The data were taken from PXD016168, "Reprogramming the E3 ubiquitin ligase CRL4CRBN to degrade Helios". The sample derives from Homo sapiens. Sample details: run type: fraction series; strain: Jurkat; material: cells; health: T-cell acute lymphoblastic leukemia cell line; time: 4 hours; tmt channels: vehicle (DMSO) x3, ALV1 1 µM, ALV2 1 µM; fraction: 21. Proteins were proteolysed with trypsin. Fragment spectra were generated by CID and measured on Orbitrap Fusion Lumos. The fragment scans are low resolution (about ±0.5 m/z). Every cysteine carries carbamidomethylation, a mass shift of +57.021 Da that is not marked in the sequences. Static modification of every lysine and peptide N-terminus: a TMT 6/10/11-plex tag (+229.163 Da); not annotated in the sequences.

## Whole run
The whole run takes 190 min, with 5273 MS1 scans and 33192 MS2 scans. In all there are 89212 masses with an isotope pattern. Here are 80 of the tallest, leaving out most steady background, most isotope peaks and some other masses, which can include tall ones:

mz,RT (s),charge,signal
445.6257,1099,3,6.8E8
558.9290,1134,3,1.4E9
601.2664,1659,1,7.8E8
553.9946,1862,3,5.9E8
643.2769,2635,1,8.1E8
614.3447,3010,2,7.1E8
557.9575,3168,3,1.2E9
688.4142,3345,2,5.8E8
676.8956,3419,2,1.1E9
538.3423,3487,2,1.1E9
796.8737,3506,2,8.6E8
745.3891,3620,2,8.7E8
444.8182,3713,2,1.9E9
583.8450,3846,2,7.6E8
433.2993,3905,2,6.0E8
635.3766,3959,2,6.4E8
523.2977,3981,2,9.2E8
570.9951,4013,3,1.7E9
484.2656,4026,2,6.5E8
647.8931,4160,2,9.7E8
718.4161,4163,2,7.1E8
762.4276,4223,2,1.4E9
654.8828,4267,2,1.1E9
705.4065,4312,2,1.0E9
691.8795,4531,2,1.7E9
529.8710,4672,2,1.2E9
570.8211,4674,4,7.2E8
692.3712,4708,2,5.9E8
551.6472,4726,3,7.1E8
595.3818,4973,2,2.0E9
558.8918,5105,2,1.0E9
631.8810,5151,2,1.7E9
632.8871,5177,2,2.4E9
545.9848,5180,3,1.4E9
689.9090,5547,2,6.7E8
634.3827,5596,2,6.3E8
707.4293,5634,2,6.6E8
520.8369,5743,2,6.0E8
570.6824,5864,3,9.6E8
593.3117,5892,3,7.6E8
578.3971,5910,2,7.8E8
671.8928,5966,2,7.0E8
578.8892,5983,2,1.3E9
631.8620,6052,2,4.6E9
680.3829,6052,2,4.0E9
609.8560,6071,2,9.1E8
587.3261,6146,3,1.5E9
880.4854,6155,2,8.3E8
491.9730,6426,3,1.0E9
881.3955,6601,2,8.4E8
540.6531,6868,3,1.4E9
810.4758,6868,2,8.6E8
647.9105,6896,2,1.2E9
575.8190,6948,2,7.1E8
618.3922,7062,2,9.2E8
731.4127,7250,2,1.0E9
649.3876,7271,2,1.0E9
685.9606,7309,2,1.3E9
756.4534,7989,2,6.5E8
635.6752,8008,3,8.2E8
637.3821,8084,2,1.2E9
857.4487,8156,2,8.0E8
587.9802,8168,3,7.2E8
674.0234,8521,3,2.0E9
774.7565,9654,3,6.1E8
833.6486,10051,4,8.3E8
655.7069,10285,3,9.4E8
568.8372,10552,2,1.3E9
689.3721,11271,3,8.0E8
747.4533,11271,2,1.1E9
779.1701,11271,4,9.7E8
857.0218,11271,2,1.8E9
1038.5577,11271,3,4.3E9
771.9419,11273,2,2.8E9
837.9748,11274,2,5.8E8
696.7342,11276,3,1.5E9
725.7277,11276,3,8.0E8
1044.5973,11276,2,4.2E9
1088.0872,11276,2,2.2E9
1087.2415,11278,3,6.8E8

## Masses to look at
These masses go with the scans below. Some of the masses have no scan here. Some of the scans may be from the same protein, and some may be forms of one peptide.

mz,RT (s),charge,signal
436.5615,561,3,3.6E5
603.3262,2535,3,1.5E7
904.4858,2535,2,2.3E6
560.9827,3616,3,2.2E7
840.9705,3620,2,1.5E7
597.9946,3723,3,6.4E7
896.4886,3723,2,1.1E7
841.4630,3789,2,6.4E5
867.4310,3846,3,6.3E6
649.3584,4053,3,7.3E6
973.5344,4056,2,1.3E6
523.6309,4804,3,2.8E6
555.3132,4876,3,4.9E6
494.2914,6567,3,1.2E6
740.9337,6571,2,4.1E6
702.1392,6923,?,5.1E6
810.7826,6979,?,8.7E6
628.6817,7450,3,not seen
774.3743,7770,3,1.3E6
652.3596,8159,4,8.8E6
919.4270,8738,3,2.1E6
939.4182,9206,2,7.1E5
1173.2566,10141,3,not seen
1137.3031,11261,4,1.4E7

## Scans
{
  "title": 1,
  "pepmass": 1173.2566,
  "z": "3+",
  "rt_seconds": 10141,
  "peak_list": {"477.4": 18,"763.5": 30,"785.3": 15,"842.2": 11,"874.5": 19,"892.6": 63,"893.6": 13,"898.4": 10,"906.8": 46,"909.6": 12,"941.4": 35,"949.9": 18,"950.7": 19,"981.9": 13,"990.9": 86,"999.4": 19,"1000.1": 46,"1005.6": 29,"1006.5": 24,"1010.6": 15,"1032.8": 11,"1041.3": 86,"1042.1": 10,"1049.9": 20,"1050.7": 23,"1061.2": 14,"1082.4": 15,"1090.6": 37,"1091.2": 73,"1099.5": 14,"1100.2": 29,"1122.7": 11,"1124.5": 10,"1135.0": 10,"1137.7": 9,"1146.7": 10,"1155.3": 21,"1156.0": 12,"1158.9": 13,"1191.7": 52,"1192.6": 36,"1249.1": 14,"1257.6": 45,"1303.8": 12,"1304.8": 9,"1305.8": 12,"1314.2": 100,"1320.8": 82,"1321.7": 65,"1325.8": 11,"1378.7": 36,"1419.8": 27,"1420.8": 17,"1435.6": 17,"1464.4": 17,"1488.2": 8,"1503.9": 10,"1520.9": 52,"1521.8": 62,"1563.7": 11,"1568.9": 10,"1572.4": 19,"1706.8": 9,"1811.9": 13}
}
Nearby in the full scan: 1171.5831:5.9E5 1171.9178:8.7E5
Ion assignments: y2 477.4, y5 763.5, y6 892.6, y7 1005.6, y8 1191.7, y9 1320.8, y10 1419.8, y11 1520.9, y13 1706.8, b6 909.6, b7 1010.6, b12 1568.9, b12(2+) 785.3, b13(2+) 842.2, b14 1811.9, b14(2+) 906.8, b15(2+) 949.9, b16(2+) 999.4, b20(2+) 1257.6, b22(2+) 1378.7, b23(2+) 1435.6, y6-H2O 874.5, b17-H2O(2+) 1041.3, b18-H2O(2+) 1090.6, y6 M+1 893.6, y8 M+1 1192.6, y9 M+1 1321.7, y10 M+1 1420.8
Matches:
* IHQAMVTSLNEDNESVTVEWIENGDTK - 0.99
From: Kinesin-like protein KIF2A (KIF2A, O00139)

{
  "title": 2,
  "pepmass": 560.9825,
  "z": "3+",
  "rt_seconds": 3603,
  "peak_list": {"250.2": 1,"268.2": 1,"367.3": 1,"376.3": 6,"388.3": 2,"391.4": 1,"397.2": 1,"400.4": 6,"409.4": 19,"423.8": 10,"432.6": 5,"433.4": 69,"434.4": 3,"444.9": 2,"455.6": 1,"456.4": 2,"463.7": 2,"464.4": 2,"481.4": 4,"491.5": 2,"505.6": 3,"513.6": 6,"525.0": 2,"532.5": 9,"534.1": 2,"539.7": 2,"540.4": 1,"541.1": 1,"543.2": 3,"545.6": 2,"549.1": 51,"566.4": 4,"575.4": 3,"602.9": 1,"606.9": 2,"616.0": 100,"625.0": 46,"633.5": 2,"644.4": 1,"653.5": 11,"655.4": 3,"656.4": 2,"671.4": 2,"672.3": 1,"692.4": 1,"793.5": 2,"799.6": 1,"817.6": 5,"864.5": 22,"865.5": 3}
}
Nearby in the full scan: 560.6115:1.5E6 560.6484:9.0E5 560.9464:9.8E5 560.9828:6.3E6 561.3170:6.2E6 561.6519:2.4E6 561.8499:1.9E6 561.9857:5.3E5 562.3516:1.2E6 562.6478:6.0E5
Ion assignments: y1 376.3, y2 433.4, y3 532.5, y6 817.6, y6(2+) 409.4, b5 793.5, b6 864.5, b7(2+) 481.4, b8(2+) 525.0, b9(2+) 575.4, b10(2+) 625.0, b11(2+) 653.5, y6-H2O(2+) 400.4, b6-H2O(2+) 423.8, b9-H2O(2+) 566.4, b10-H2O(2+) 616.0, y2 M+1 434.4, b6 M+1 865.5
Matches:
* NNSFTAPSTVGK - 0.99
From: Poly(A)-specific ribonuclease PARN (PARN, O95453)

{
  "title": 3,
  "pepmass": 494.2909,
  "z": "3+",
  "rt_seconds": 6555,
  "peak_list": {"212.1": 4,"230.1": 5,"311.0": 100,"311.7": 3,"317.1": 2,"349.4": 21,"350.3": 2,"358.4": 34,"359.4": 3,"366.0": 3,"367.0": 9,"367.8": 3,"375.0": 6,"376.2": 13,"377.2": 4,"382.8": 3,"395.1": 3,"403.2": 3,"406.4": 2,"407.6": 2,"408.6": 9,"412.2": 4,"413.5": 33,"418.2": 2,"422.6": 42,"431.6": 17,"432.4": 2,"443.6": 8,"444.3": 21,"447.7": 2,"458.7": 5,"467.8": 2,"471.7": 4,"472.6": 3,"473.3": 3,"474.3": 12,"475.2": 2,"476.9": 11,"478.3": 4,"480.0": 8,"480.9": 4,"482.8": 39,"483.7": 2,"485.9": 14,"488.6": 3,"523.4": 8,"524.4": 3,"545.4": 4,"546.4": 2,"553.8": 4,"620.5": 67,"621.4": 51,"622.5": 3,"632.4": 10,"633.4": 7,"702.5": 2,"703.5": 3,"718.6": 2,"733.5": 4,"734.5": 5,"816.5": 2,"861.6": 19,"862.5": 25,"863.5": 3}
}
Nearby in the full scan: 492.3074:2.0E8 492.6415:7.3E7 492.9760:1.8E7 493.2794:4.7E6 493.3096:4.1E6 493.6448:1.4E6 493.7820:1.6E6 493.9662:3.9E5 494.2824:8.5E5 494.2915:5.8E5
Ion assignments: y1 376.2, y2 523.4, y3 620.5, y3(2+) 311.0, b2 474.3, b3 545.4, b4 632.4, b5 733.5, b6 861.6, b6(2+) 431.6, b5-H2O(2+) 358.4, b6-H2O(2+) 422.6, y1 M+1 377.2, b2 M+1 475.2, y2 M+1 524.4
Matches:
* LMASTQPFK - 0.99
From: Poly(A)-specific ribonuclease PARN (PARN, O95453)

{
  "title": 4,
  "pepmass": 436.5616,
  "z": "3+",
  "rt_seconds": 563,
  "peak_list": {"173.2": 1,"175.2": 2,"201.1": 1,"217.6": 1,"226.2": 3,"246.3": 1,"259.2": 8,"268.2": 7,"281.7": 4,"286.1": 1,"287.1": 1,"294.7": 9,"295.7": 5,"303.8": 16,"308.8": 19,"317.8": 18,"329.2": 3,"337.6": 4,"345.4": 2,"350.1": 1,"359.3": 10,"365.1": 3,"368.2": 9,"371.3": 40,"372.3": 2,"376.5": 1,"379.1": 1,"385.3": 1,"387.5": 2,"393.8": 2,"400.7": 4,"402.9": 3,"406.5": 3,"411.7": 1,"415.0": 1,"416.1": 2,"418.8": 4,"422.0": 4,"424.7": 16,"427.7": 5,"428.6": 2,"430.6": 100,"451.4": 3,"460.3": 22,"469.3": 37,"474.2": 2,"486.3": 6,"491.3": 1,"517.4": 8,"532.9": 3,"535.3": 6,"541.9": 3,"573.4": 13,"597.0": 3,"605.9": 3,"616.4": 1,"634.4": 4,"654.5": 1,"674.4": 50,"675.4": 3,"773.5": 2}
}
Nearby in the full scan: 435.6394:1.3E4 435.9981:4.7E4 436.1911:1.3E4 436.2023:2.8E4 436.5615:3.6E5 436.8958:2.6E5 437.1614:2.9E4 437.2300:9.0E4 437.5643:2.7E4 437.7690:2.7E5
Ion assignments: nothing assigned
Matches: no reliable match

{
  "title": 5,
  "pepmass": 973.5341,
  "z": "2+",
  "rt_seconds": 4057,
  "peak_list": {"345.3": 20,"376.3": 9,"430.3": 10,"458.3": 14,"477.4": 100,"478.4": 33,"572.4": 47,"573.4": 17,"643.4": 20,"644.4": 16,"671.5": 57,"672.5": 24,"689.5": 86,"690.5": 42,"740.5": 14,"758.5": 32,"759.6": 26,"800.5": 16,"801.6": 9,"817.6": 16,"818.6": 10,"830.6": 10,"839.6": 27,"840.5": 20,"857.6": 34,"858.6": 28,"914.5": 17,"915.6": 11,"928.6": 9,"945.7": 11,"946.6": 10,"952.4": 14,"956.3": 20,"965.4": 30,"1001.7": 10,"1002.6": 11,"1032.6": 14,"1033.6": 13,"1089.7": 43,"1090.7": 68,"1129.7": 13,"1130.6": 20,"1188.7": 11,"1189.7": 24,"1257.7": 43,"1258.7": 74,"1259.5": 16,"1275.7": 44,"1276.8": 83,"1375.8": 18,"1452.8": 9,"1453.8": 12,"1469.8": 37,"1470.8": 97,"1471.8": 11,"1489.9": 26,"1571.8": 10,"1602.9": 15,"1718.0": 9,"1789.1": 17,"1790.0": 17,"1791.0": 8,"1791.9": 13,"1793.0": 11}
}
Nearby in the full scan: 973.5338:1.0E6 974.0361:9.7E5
Ion assignments: y1 376.3, y2 477.4, y4 689.5, y5 817.6, y6 945.7, y7 1032.6, y8 1089.7, y9 1188.7, y10 1275.7, b1 345.3, b2 458.3, b3 572.4, b4 671.5, b5 758.5, b6 857.6, b7 914.5, b8 1001.7, b9 1129.7, b10 1257.7, b12 1469.8, y5-NH3 800.5, y6-NH3 928.6, y10-NH3 1258.7, b5-H2O 740.5, b6-H2O 839.6, b12-NH3 1452.8, a2 430.3, a4 643.4, y2 M+1 478.4, b3 M+1 573.4, y4 M+1 690.5, y5 M+1 818.6, b7 M+1 915.6, y10-NH3 M+1 1259.5
Matches:
* DINVSVGSQQPDTK - 0.99
From: Lipopolysaccharide-responsive and beige-like anchor protein (LRBA, P50851)

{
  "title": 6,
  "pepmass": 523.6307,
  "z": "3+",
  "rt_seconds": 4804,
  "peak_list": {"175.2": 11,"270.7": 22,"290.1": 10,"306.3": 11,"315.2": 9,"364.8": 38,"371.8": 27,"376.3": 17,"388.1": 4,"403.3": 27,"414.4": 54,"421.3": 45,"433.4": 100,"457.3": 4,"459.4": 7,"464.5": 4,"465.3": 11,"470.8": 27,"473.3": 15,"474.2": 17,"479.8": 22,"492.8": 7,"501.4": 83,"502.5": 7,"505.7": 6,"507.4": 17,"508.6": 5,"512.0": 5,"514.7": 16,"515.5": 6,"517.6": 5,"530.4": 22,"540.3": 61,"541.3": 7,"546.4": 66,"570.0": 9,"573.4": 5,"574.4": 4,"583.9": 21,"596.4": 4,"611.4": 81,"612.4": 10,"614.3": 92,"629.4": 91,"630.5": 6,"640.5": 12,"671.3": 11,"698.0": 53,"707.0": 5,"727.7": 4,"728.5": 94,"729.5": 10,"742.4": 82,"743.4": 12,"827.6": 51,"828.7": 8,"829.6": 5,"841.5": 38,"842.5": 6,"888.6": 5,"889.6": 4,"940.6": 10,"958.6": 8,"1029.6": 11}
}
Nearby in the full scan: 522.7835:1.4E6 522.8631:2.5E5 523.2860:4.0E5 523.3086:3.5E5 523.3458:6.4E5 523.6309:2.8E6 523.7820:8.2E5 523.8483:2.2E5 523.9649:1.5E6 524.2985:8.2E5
Ion assignments: y1 175.2, y2 290.1, y3 403.3, y4 540.3, y4(2+) 270.7, y5 611.4, y5(2+) 306.3, y6 742.4, y6(2+) 371.8, y7 841.5, y7(2+) 421.3, y8 940.6, b2 459.4, b3 530.4, b4 629.4, b5 728.5, b6 827.6, b6(2+) 414.4, b7 958.6, b7(2+) 479.8, b8 1029.6, b8(2+) 515.5, b9(2+) 583.9, b10(2+) 640.5, b11(2+) 698.0, y8(2+) or b7-H2O(2+) 470.8, y4 M+1 541.3, y5 M+1 612.4, b4 M+1 630.5, b5 M+1 729.5, y6 M+1 743.4, b6 M+1 828.7, y7 M+1 842.5
Matches:
* QTAVVVMAHLDR - 0.99
From: E3 ubiquitin-protein ligase HERC2 (HERC2, O95714)

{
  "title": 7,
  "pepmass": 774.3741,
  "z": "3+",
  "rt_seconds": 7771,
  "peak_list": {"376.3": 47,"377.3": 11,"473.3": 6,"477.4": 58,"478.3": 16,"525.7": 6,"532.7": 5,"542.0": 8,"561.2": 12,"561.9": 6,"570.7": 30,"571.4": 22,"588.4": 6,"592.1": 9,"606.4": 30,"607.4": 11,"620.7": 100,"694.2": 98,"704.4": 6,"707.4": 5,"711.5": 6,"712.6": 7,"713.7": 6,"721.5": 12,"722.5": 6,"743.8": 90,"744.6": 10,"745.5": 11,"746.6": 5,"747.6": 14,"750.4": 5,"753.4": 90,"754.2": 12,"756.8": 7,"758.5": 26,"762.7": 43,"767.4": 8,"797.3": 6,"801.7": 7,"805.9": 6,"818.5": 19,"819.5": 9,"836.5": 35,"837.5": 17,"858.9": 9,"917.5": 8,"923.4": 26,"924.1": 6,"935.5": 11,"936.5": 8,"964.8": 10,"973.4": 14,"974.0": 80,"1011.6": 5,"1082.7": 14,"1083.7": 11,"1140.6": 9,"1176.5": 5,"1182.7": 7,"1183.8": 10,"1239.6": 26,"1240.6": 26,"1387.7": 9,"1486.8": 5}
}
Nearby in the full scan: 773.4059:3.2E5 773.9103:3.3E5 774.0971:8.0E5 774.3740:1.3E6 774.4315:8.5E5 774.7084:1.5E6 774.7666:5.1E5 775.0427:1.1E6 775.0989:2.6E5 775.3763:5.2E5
Ion assignments: y1 376.3, y2 477.4, y3 606.4, y4 721.5, y5 836.5, y6 935.5, y7 1082.7, y7(2+) 542.0, b4 767.4, b6 1011.6, b7 1140.6, b7(2+) 570.7, b8 1239.6, b8(2+) 620.7, b9(2+) 694.2, b10(2+) 743.8, b12(2+) 858.9, b13(2+) 923.4, y3-H2O 588.4, y4-NH3 704.4, y5-H2O 818.5, y6-H2O 917.5, y7-H2O(2+) 532.7, b4-NH3 750.4, b7-H2O(2+) 561.9, b14(2+) or y14(2+) 973.4, y2 M+1 478.3, y3 M+1 607.4, y4 M+1 722.5, y5-H2O M+1 819.5, y5 M+1 837.5, y6 M+1 936.5, y7 M+1 1083.7, b8 M+1 1240.6
Matches:
* FM(ox)QDPM(ox)EVFVDDETK - 0.99
From: ATP-dependent RNA helicase DDX39A (DDX39A, O00148)

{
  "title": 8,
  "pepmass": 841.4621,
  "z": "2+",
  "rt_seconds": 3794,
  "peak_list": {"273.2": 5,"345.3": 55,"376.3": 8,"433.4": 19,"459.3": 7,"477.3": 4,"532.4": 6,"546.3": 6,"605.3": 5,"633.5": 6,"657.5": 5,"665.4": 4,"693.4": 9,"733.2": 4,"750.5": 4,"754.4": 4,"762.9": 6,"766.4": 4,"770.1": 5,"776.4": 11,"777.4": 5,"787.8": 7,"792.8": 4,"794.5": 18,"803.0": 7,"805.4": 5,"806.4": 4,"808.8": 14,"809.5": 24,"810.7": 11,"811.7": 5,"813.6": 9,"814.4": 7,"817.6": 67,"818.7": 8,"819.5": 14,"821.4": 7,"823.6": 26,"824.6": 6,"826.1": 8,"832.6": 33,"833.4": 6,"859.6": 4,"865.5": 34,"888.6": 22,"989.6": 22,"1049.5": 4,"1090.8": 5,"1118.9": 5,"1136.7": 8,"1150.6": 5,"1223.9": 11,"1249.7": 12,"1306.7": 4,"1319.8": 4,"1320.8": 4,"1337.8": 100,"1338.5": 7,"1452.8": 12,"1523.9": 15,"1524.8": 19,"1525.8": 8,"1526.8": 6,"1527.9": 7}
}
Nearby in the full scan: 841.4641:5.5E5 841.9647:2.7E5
Compared with scan 2, the neutral mass is about 0.98 Da heavier. Recurring here: scan 2's y1, y2, y3 and y6.
Ion assignments: y1 376.3, y2 433.4, y3 532.4, y4 633.5, y6 817.6, y7 888.6, y8 989.6, y9 1136.7, y10 1223.9, y11 1337.8, b1 345.3, b2 459.3, b3 546.3, b4 693.4, b5 794.5, b6 865.5, b8 1049.5, b9 1150.6, b10 1249.7, b11 1306.7, y11-H2O 1319.8, b5-H2O 776.4, a4 665.4, precursor-H2O(2+) 832.6, y6 M+1 818.7
Matches:
* N(deam)NSFTAPSTVGK - 0.85
* NN(deam)SFTAPSTVGK - 0.10
Same sequence; the site is what is uncertain.
From: Poly(A)-specific ribonuclease PARN (PARN, O95453)

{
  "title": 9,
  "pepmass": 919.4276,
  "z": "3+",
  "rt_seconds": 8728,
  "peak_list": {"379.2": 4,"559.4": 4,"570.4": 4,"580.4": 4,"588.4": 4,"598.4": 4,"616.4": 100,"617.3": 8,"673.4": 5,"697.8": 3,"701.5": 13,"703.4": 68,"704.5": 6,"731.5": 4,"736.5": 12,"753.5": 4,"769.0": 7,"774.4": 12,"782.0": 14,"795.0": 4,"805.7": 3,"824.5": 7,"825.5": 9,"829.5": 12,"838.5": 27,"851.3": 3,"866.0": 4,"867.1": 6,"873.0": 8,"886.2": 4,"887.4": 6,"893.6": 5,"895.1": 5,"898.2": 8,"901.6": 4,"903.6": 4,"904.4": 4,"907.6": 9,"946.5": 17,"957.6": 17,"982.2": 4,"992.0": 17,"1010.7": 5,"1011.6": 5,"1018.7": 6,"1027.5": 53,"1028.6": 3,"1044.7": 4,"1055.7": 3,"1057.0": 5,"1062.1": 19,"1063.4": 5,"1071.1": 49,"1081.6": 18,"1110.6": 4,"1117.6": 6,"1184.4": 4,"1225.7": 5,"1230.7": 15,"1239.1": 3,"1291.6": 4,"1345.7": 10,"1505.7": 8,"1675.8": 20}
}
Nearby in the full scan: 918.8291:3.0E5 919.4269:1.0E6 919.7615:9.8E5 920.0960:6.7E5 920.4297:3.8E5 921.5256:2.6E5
Ion assignments: y6 616.4, y7 703.4, y8 774.4, y10 1081.6, b5 701.5, b6 829.5, b7 957.6, b8 1117.6, b9 1230.7, b10 1345.7, b11 1505.7, b11(2+) 753.5, b12(2+) 782.0, b13 1675.8, b13(2+) 838.5, b15(2+) 992.0, b16(2+) 1027.5, b17(2+) 1071.1, b22(2+) 1291.6, y9-H2O 903.6, y9-NH3 904.4, b17-H2O(2+) 1062.1, b18-H2O(2+) 1110.6, y6 M+1 617.3, y7 M+1 704.5
Matches:
* VEDGAQQCLDCGLCFASPGSLSR - 0.99
From: Zinc finger protein 687 (ZNF687, Q8N1G0)

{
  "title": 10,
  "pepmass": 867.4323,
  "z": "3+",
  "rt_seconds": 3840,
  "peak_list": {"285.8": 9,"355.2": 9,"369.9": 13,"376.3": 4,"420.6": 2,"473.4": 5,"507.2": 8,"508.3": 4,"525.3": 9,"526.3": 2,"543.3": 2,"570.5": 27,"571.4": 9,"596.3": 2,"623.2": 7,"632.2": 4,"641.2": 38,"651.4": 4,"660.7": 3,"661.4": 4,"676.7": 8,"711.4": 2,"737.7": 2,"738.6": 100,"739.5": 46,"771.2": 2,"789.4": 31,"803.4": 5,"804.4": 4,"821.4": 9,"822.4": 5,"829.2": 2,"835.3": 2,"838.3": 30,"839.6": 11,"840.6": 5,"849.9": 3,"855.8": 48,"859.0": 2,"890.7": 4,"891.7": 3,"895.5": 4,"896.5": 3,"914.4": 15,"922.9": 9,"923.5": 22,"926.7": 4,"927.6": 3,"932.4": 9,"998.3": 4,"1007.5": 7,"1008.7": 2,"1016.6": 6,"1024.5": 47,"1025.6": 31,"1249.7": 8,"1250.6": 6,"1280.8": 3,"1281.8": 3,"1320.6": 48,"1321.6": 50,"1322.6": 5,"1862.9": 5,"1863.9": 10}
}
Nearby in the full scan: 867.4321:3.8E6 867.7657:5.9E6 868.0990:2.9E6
Ion assignments: y1 376.3, y2 473.4, y3 570.5, y3(2+) 285.8, y5 738.6, y5(2+) 369.9, y6 839.6, y6(2+) 420.6, y7 926.7, y10 1280.8, y10(2+) 641.2, y11(2+) 676.7, y13(2+) 789.4, b5 895.5, b6 1024.5, b8 1249.7, b9 1320.6, b12(2+) 838.3, b14 1862.9, b14(2+) 932.4, b14-H2O(2+) 922.9, y3 M+1 571.4, y5 M+1 739.5, y6 M+1 840.6, b5 M+1 896.5, b6 M+1 1025.6, b8 M+1 1250.6, b9 M+1 1321.6
Matches:
* YDEEEEPQAPQESTPAPPK - 0.99
From: ATP-dependent RNA helicase DDX39A (DDX39A, O00148)

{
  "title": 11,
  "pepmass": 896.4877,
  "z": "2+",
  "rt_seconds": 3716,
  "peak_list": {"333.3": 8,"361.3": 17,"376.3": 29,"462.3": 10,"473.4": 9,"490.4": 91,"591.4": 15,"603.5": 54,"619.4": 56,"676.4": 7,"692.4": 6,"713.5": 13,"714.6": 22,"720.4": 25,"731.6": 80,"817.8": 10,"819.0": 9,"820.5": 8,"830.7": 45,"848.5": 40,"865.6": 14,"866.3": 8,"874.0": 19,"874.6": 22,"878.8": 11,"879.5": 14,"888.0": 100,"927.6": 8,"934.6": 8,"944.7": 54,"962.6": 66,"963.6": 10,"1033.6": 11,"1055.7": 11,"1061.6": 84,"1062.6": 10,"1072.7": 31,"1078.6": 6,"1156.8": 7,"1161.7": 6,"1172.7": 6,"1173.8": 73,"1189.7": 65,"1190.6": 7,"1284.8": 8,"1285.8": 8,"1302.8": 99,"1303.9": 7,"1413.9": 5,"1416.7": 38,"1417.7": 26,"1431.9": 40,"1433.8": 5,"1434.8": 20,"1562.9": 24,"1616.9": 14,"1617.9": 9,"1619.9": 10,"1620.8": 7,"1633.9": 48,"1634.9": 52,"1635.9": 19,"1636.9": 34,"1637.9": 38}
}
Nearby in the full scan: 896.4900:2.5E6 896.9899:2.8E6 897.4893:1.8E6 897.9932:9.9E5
Ion assignments: y1 376.3, y3 603.5, y4 731.6, y5 830.7, y6 944.7, y7 1072.7, y8 1173.8, y9 1302.8, y10 1431.9, b1 361.3, b3 619.4, b4 720.4, b5 848.5, b6 962.6, b7 1061.6, b8 1189.7, b10 1416.7, y4-H2O 713.5, y4-NH3 714.6, y6-NH3 927.6, y7-NH3 1055.7, y8-NH3 1156.8, y10-H2O 1413.9, b8-NH3 1172.7, a1 333.3, a2 462.3, a3 591.4, a4 692.4, a5 820.5, a6 934.6, a7 1033.6, a8 1161.7, b2 or y2 490.4, y9-H2O or b9-H2O 1284.8, b6 M+1 963.6, b7 M+1 1062.6, b8 M+1 1190.6, y9 M+1 1303.9, b10 M+1 1417.7
Matches:
* MEETQNVQLNK - 0.99
From: Vacuolar protein sorting-associated protein 37B (VPS37B, Q9H9H4)

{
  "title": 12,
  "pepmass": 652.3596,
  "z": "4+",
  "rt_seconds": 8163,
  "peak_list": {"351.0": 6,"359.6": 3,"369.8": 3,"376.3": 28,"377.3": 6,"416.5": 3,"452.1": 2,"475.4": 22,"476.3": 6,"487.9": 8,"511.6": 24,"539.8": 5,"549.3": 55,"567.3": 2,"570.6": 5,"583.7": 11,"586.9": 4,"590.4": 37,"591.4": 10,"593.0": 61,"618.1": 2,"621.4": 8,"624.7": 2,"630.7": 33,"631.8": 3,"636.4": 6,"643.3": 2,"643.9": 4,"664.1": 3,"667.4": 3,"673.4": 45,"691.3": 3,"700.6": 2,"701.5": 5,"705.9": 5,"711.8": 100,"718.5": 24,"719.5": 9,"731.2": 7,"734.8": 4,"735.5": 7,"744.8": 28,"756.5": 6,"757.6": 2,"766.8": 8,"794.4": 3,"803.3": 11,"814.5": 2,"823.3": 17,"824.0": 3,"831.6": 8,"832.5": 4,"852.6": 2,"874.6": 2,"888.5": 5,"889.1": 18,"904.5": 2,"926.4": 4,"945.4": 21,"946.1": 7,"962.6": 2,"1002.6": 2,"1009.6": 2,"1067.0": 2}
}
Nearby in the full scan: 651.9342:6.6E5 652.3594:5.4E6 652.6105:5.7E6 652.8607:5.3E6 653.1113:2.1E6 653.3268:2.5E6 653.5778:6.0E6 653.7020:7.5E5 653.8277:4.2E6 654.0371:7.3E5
Ion assignments: y1 376.3, y2 475.4, y3 590.4, y4 718.5, y5 831.6, y6 962.6, y12(2+) 803.3, y13(2+) 852.6, b4 643.3, b5 756.5, b7 1002.6, b12(3+) 511.6, b13(2+) 823.3, b13(3+) 549.3, b14(2+) 888.5, b14(3+) 593.0, b15(2+) 945.4, b15(3+) 630.7, b16(3+) 673.4, b17(3+) 711.8, b18(3+) 744.8, y1 M+1 377.3, y2 M+1 476.3, y3 M+1 591.4, y4 M+1 719.5, b5 M+1 757.6, y5 M+1 832.5
Matches:
* DNPSIFVHSPHALMLQDVK - 0.99
From: Lipopolysaccharide-responsive and beige-like anchor protein (LRBA, P50851)

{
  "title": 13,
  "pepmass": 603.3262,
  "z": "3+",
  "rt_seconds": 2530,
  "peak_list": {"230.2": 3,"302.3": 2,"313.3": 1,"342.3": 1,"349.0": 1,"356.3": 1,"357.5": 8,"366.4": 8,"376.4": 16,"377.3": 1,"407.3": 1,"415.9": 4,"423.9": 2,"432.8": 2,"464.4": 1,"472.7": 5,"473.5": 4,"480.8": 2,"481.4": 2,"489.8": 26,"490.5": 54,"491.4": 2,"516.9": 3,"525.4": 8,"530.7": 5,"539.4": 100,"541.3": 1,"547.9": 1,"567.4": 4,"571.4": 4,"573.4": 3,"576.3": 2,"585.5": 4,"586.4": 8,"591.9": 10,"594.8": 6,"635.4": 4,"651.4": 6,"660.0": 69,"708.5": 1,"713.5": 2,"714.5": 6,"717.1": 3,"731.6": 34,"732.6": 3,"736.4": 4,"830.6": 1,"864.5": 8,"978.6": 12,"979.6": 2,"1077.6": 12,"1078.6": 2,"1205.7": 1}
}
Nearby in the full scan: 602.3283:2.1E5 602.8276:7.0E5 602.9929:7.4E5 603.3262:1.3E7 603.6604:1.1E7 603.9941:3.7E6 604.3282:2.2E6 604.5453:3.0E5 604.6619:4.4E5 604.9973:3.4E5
Compared with scan 11, this peptide measures about 16.00 Da heavier. Shared peaks include scan 11's y1, y4 and y5. Moved by the same mass: that scan's b3 to 635.4, b4 to 736.4, b5 to 864.5, b6 to 978.6, b7 to 1077.6.
Ion assignments: y1 376.4, y2 490.5, y4 731.6, y4(2+) 366.4, y5 830.6, y5(2+) 415.9, b3 635.4, b4 736.4, b5 864.5, b6 978.6, b6(2+) 489.8, b7 1077.6, b7(2+) 539.4, b8 1205.7, b9(2+) 660.0, y3-H2O 585.5, y3-NH3 586.4, y4-NH3 714.5, b5-H2O(2+) 423.9, b6-H2O(2+) 480.8, y2 M+1 491.4, y4 M+1 732.6, b6 M+1 979.6, b7 M+1 1078.6
Matches:
* M(ox)EETQNVQLNK - 0.99
From: Vacuolar protein sorting-associated protein 37B (VPS37B, Q9H9H4)

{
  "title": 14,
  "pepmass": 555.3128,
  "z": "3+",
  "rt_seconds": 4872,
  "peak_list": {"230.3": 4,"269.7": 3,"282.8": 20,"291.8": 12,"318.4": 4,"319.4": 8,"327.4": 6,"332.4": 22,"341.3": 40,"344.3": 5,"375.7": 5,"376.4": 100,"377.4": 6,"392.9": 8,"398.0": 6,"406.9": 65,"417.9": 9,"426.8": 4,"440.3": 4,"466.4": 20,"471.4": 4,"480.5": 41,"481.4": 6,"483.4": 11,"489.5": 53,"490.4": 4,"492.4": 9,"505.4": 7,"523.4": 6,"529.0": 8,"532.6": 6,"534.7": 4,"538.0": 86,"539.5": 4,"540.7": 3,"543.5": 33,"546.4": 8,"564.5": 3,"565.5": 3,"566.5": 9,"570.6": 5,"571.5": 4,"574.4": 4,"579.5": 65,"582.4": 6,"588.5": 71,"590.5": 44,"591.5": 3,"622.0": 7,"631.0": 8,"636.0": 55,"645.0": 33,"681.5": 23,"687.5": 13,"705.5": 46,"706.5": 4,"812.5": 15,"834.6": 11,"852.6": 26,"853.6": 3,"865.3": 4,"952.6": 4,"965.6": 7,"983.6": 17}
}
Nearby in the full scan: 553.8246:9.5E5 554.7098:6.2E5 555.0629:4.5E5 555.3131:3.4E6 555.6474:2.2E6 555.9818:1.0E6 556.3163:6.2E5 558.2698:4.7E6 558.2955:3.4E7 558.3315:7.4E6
Ion assignments: y1 376.4, y2 489.5, y3 590.5, y4 705.5, y5 852.6, y5(2+) 426.8, y6 983.6, y6(2+) 492.4, b1 344.3, b3 582.4, b3(2+) 291.8, b4 681.5, b4(2+) 341.3, b5 812.5, b5(2+) 406.9, b6(2+) 480.5, b7(2+) 538.0, b8(2+) 588.5, b9(2+) 645.0, y4-H2O 687.5, y5-H2O 834.6, y5-H2O(2+) 417.9, y6-H2O 965.6, y6-H2O(2+) 483.4, b4-H2O(2+) 332.4, b7-H2O(2+) 529.0, b8-H2O(2+) 579.5, b9-H2O(2+) 636.0, y1 M+1 377.4, y2 M+1 490.4, y3 M+1 591.5, y4 M+1 706.5, y5 M+1 853.6
Matches:
* NHTVMFDTLK - 0.99
From: Myotubularin-related protein 12 (MTMR12, Q9C0I1)

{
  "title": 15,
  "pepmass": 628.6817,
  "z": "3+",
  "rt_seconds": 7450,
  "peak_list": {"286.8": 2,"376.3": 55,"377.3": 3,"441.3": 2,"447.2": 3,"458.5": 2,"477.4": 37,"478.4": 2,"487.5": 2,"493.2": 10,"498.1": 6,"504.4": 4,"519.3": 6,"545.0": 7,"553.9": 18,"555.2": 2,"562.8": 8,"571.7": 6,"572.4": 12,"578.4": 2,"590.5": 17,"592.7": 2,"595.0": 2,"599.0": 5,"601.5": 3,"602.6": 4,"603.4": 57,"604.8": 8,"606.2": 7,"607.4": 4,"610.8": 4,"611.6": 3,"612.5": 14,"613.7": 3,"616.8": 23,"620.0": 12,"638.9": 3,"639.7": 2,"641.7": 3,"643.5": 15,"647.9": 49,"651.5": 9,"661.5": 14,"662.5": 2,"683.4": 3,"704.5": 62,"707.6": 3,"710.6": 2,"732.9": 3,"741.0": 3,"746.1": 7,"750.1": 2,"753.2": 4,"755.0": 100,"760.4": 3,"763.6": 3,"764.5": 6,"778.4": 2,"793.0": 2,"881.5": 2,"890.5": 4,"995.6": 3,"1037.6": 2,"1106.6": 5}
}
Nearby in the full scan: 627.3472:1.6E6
Ion assignments: y1 376.3, y2 477.4, y3 590.5, y4 661.5, y5 760.4, y12(2+) 778.4, b2 458.5, b6 890.5, b7 1037.6, b9(2+) 612.5, b10(2+) 647.9, b11(2+) 704.5, b12(2+) 755.0, y3-H2O 572.4, y4-H2O 643.5, b8-H2O(2+) 553.9, b9-H2O(2+) 603.4, y1 M+1 377.3, y2 M+1 478.4, y4 M+1 662.5
Matches:
* VECGSQFSVALTK - 0.99
From: E3 ubiquitin-protein ligase HERC2 (HERC2, O95714)

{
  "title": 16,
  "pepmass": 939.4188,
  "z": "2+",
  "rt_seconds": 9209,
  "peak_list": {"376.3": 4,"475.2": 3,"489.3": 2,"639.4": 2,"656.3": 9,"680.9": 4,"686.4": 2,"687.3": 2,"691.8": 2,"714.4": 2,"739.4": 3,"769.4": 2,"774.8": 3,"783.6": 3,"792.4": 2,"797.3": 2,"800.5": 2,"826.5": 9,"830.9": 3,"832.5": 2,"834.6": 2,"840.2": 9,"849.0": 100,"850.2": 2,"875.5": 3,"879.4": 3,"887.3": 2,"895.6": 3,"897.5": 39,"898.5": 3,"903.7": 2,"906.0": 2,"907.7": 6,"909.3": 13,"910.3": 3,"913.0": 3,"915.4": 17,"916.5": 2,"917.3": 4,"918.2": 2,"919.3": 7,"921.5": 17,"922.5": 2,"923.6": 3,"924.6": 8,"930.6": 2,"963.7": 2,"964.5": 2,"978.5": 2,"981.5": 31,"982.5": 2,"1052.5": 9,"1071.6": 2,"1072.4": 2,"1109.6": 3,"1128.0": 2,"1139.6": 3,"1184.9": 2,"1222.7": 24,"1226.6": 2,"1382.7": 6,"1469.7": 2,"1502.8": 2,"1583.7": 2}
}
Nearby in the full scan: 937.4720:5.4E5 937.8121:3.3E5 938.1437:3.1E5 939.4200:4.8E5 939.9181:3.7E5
Ion assignments: nothing assigned
Matches: unidentified

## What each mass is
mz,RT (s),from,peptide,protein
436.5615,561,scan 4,not assigned,-
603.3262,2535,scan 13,M(ox)EETQNVQLNK,VPS37B
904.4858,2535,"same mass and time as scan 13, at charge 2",M(ox)EETQNVQLNK,VPS37B
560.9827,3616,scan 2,NNSFTAPSTVGK,PARN
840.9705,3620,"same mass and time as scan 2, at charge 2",NNSFTAPSTVGK,PARN
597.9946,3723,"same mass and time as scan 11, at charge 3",MEETQNVQLNK,VPS37B
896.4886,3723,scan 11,MEETQNVQLNK,VPS37B
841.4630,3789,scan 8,N(deam)NSFTAPSTVGK (site uncertain),PARN
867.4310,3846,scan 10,YDEEEEPQAPQESTPAPPK,DDX39A
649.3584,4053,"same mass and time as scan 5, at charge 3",DINVSVGSQQPDTK,LRBA
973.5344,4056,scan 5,DINVSVGSQQPDTK,LRBA
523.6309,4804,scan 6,QTAVVVMAHLDR,HERC2
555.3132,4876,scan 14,NHTVMFDTLK,MTMR12
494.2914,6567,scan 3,LMASTQPFK,PARN
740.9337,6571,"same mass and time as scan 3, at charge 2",LMASTQPFK,PARN
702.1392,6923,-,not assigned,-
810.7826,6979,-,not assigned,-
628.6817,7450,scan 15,VECGSQFSVALTK,HERC2
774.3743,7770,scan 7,FM(ox)QDPM(ox)EVFVDDETK,DDX39A
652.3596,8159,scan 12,DNPSIFVHSPHALMLQDVK,LRBA
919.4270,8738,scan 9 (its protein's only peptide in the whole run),VEDGAQQCLDCGLCFASPGSLSR,ZNF687 (rests on one peptide)
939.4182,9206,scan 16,not assigned,-
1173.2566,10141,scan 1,IHQAMVTSLNEDNESVTVEWIENGDTK,KIF2A
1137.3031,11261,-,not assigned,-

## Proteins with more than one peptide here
- Scans 2, 3 and 8: 2 peptides of Poly(A)-specific ribonuclease PARN (PARN, O95453). These scans cover residues 327-335 and 555-566 of its 639 residues.
- Scans 5 and 12: 2 peptides of Lipopolysaccharide-responsive and beige-like anchor protein (LRBA, P50851). These scans cover residues 438-456 and 964-977 of its 2863 residues.
- Scans 6 and 15: 2 peptides of E3 ubiquitin-protein ligase HERC2 (HERC2, O95714). These scans cover residues 391-402 and 4202-4214 of its 4834 residues.
- Scans 7 and 10: 2 peptides of ATP-dependent RNA helicase DDX39A (DDX39A, O00148). These scans cover residues 13-31 and 241-255 of its 427 residues.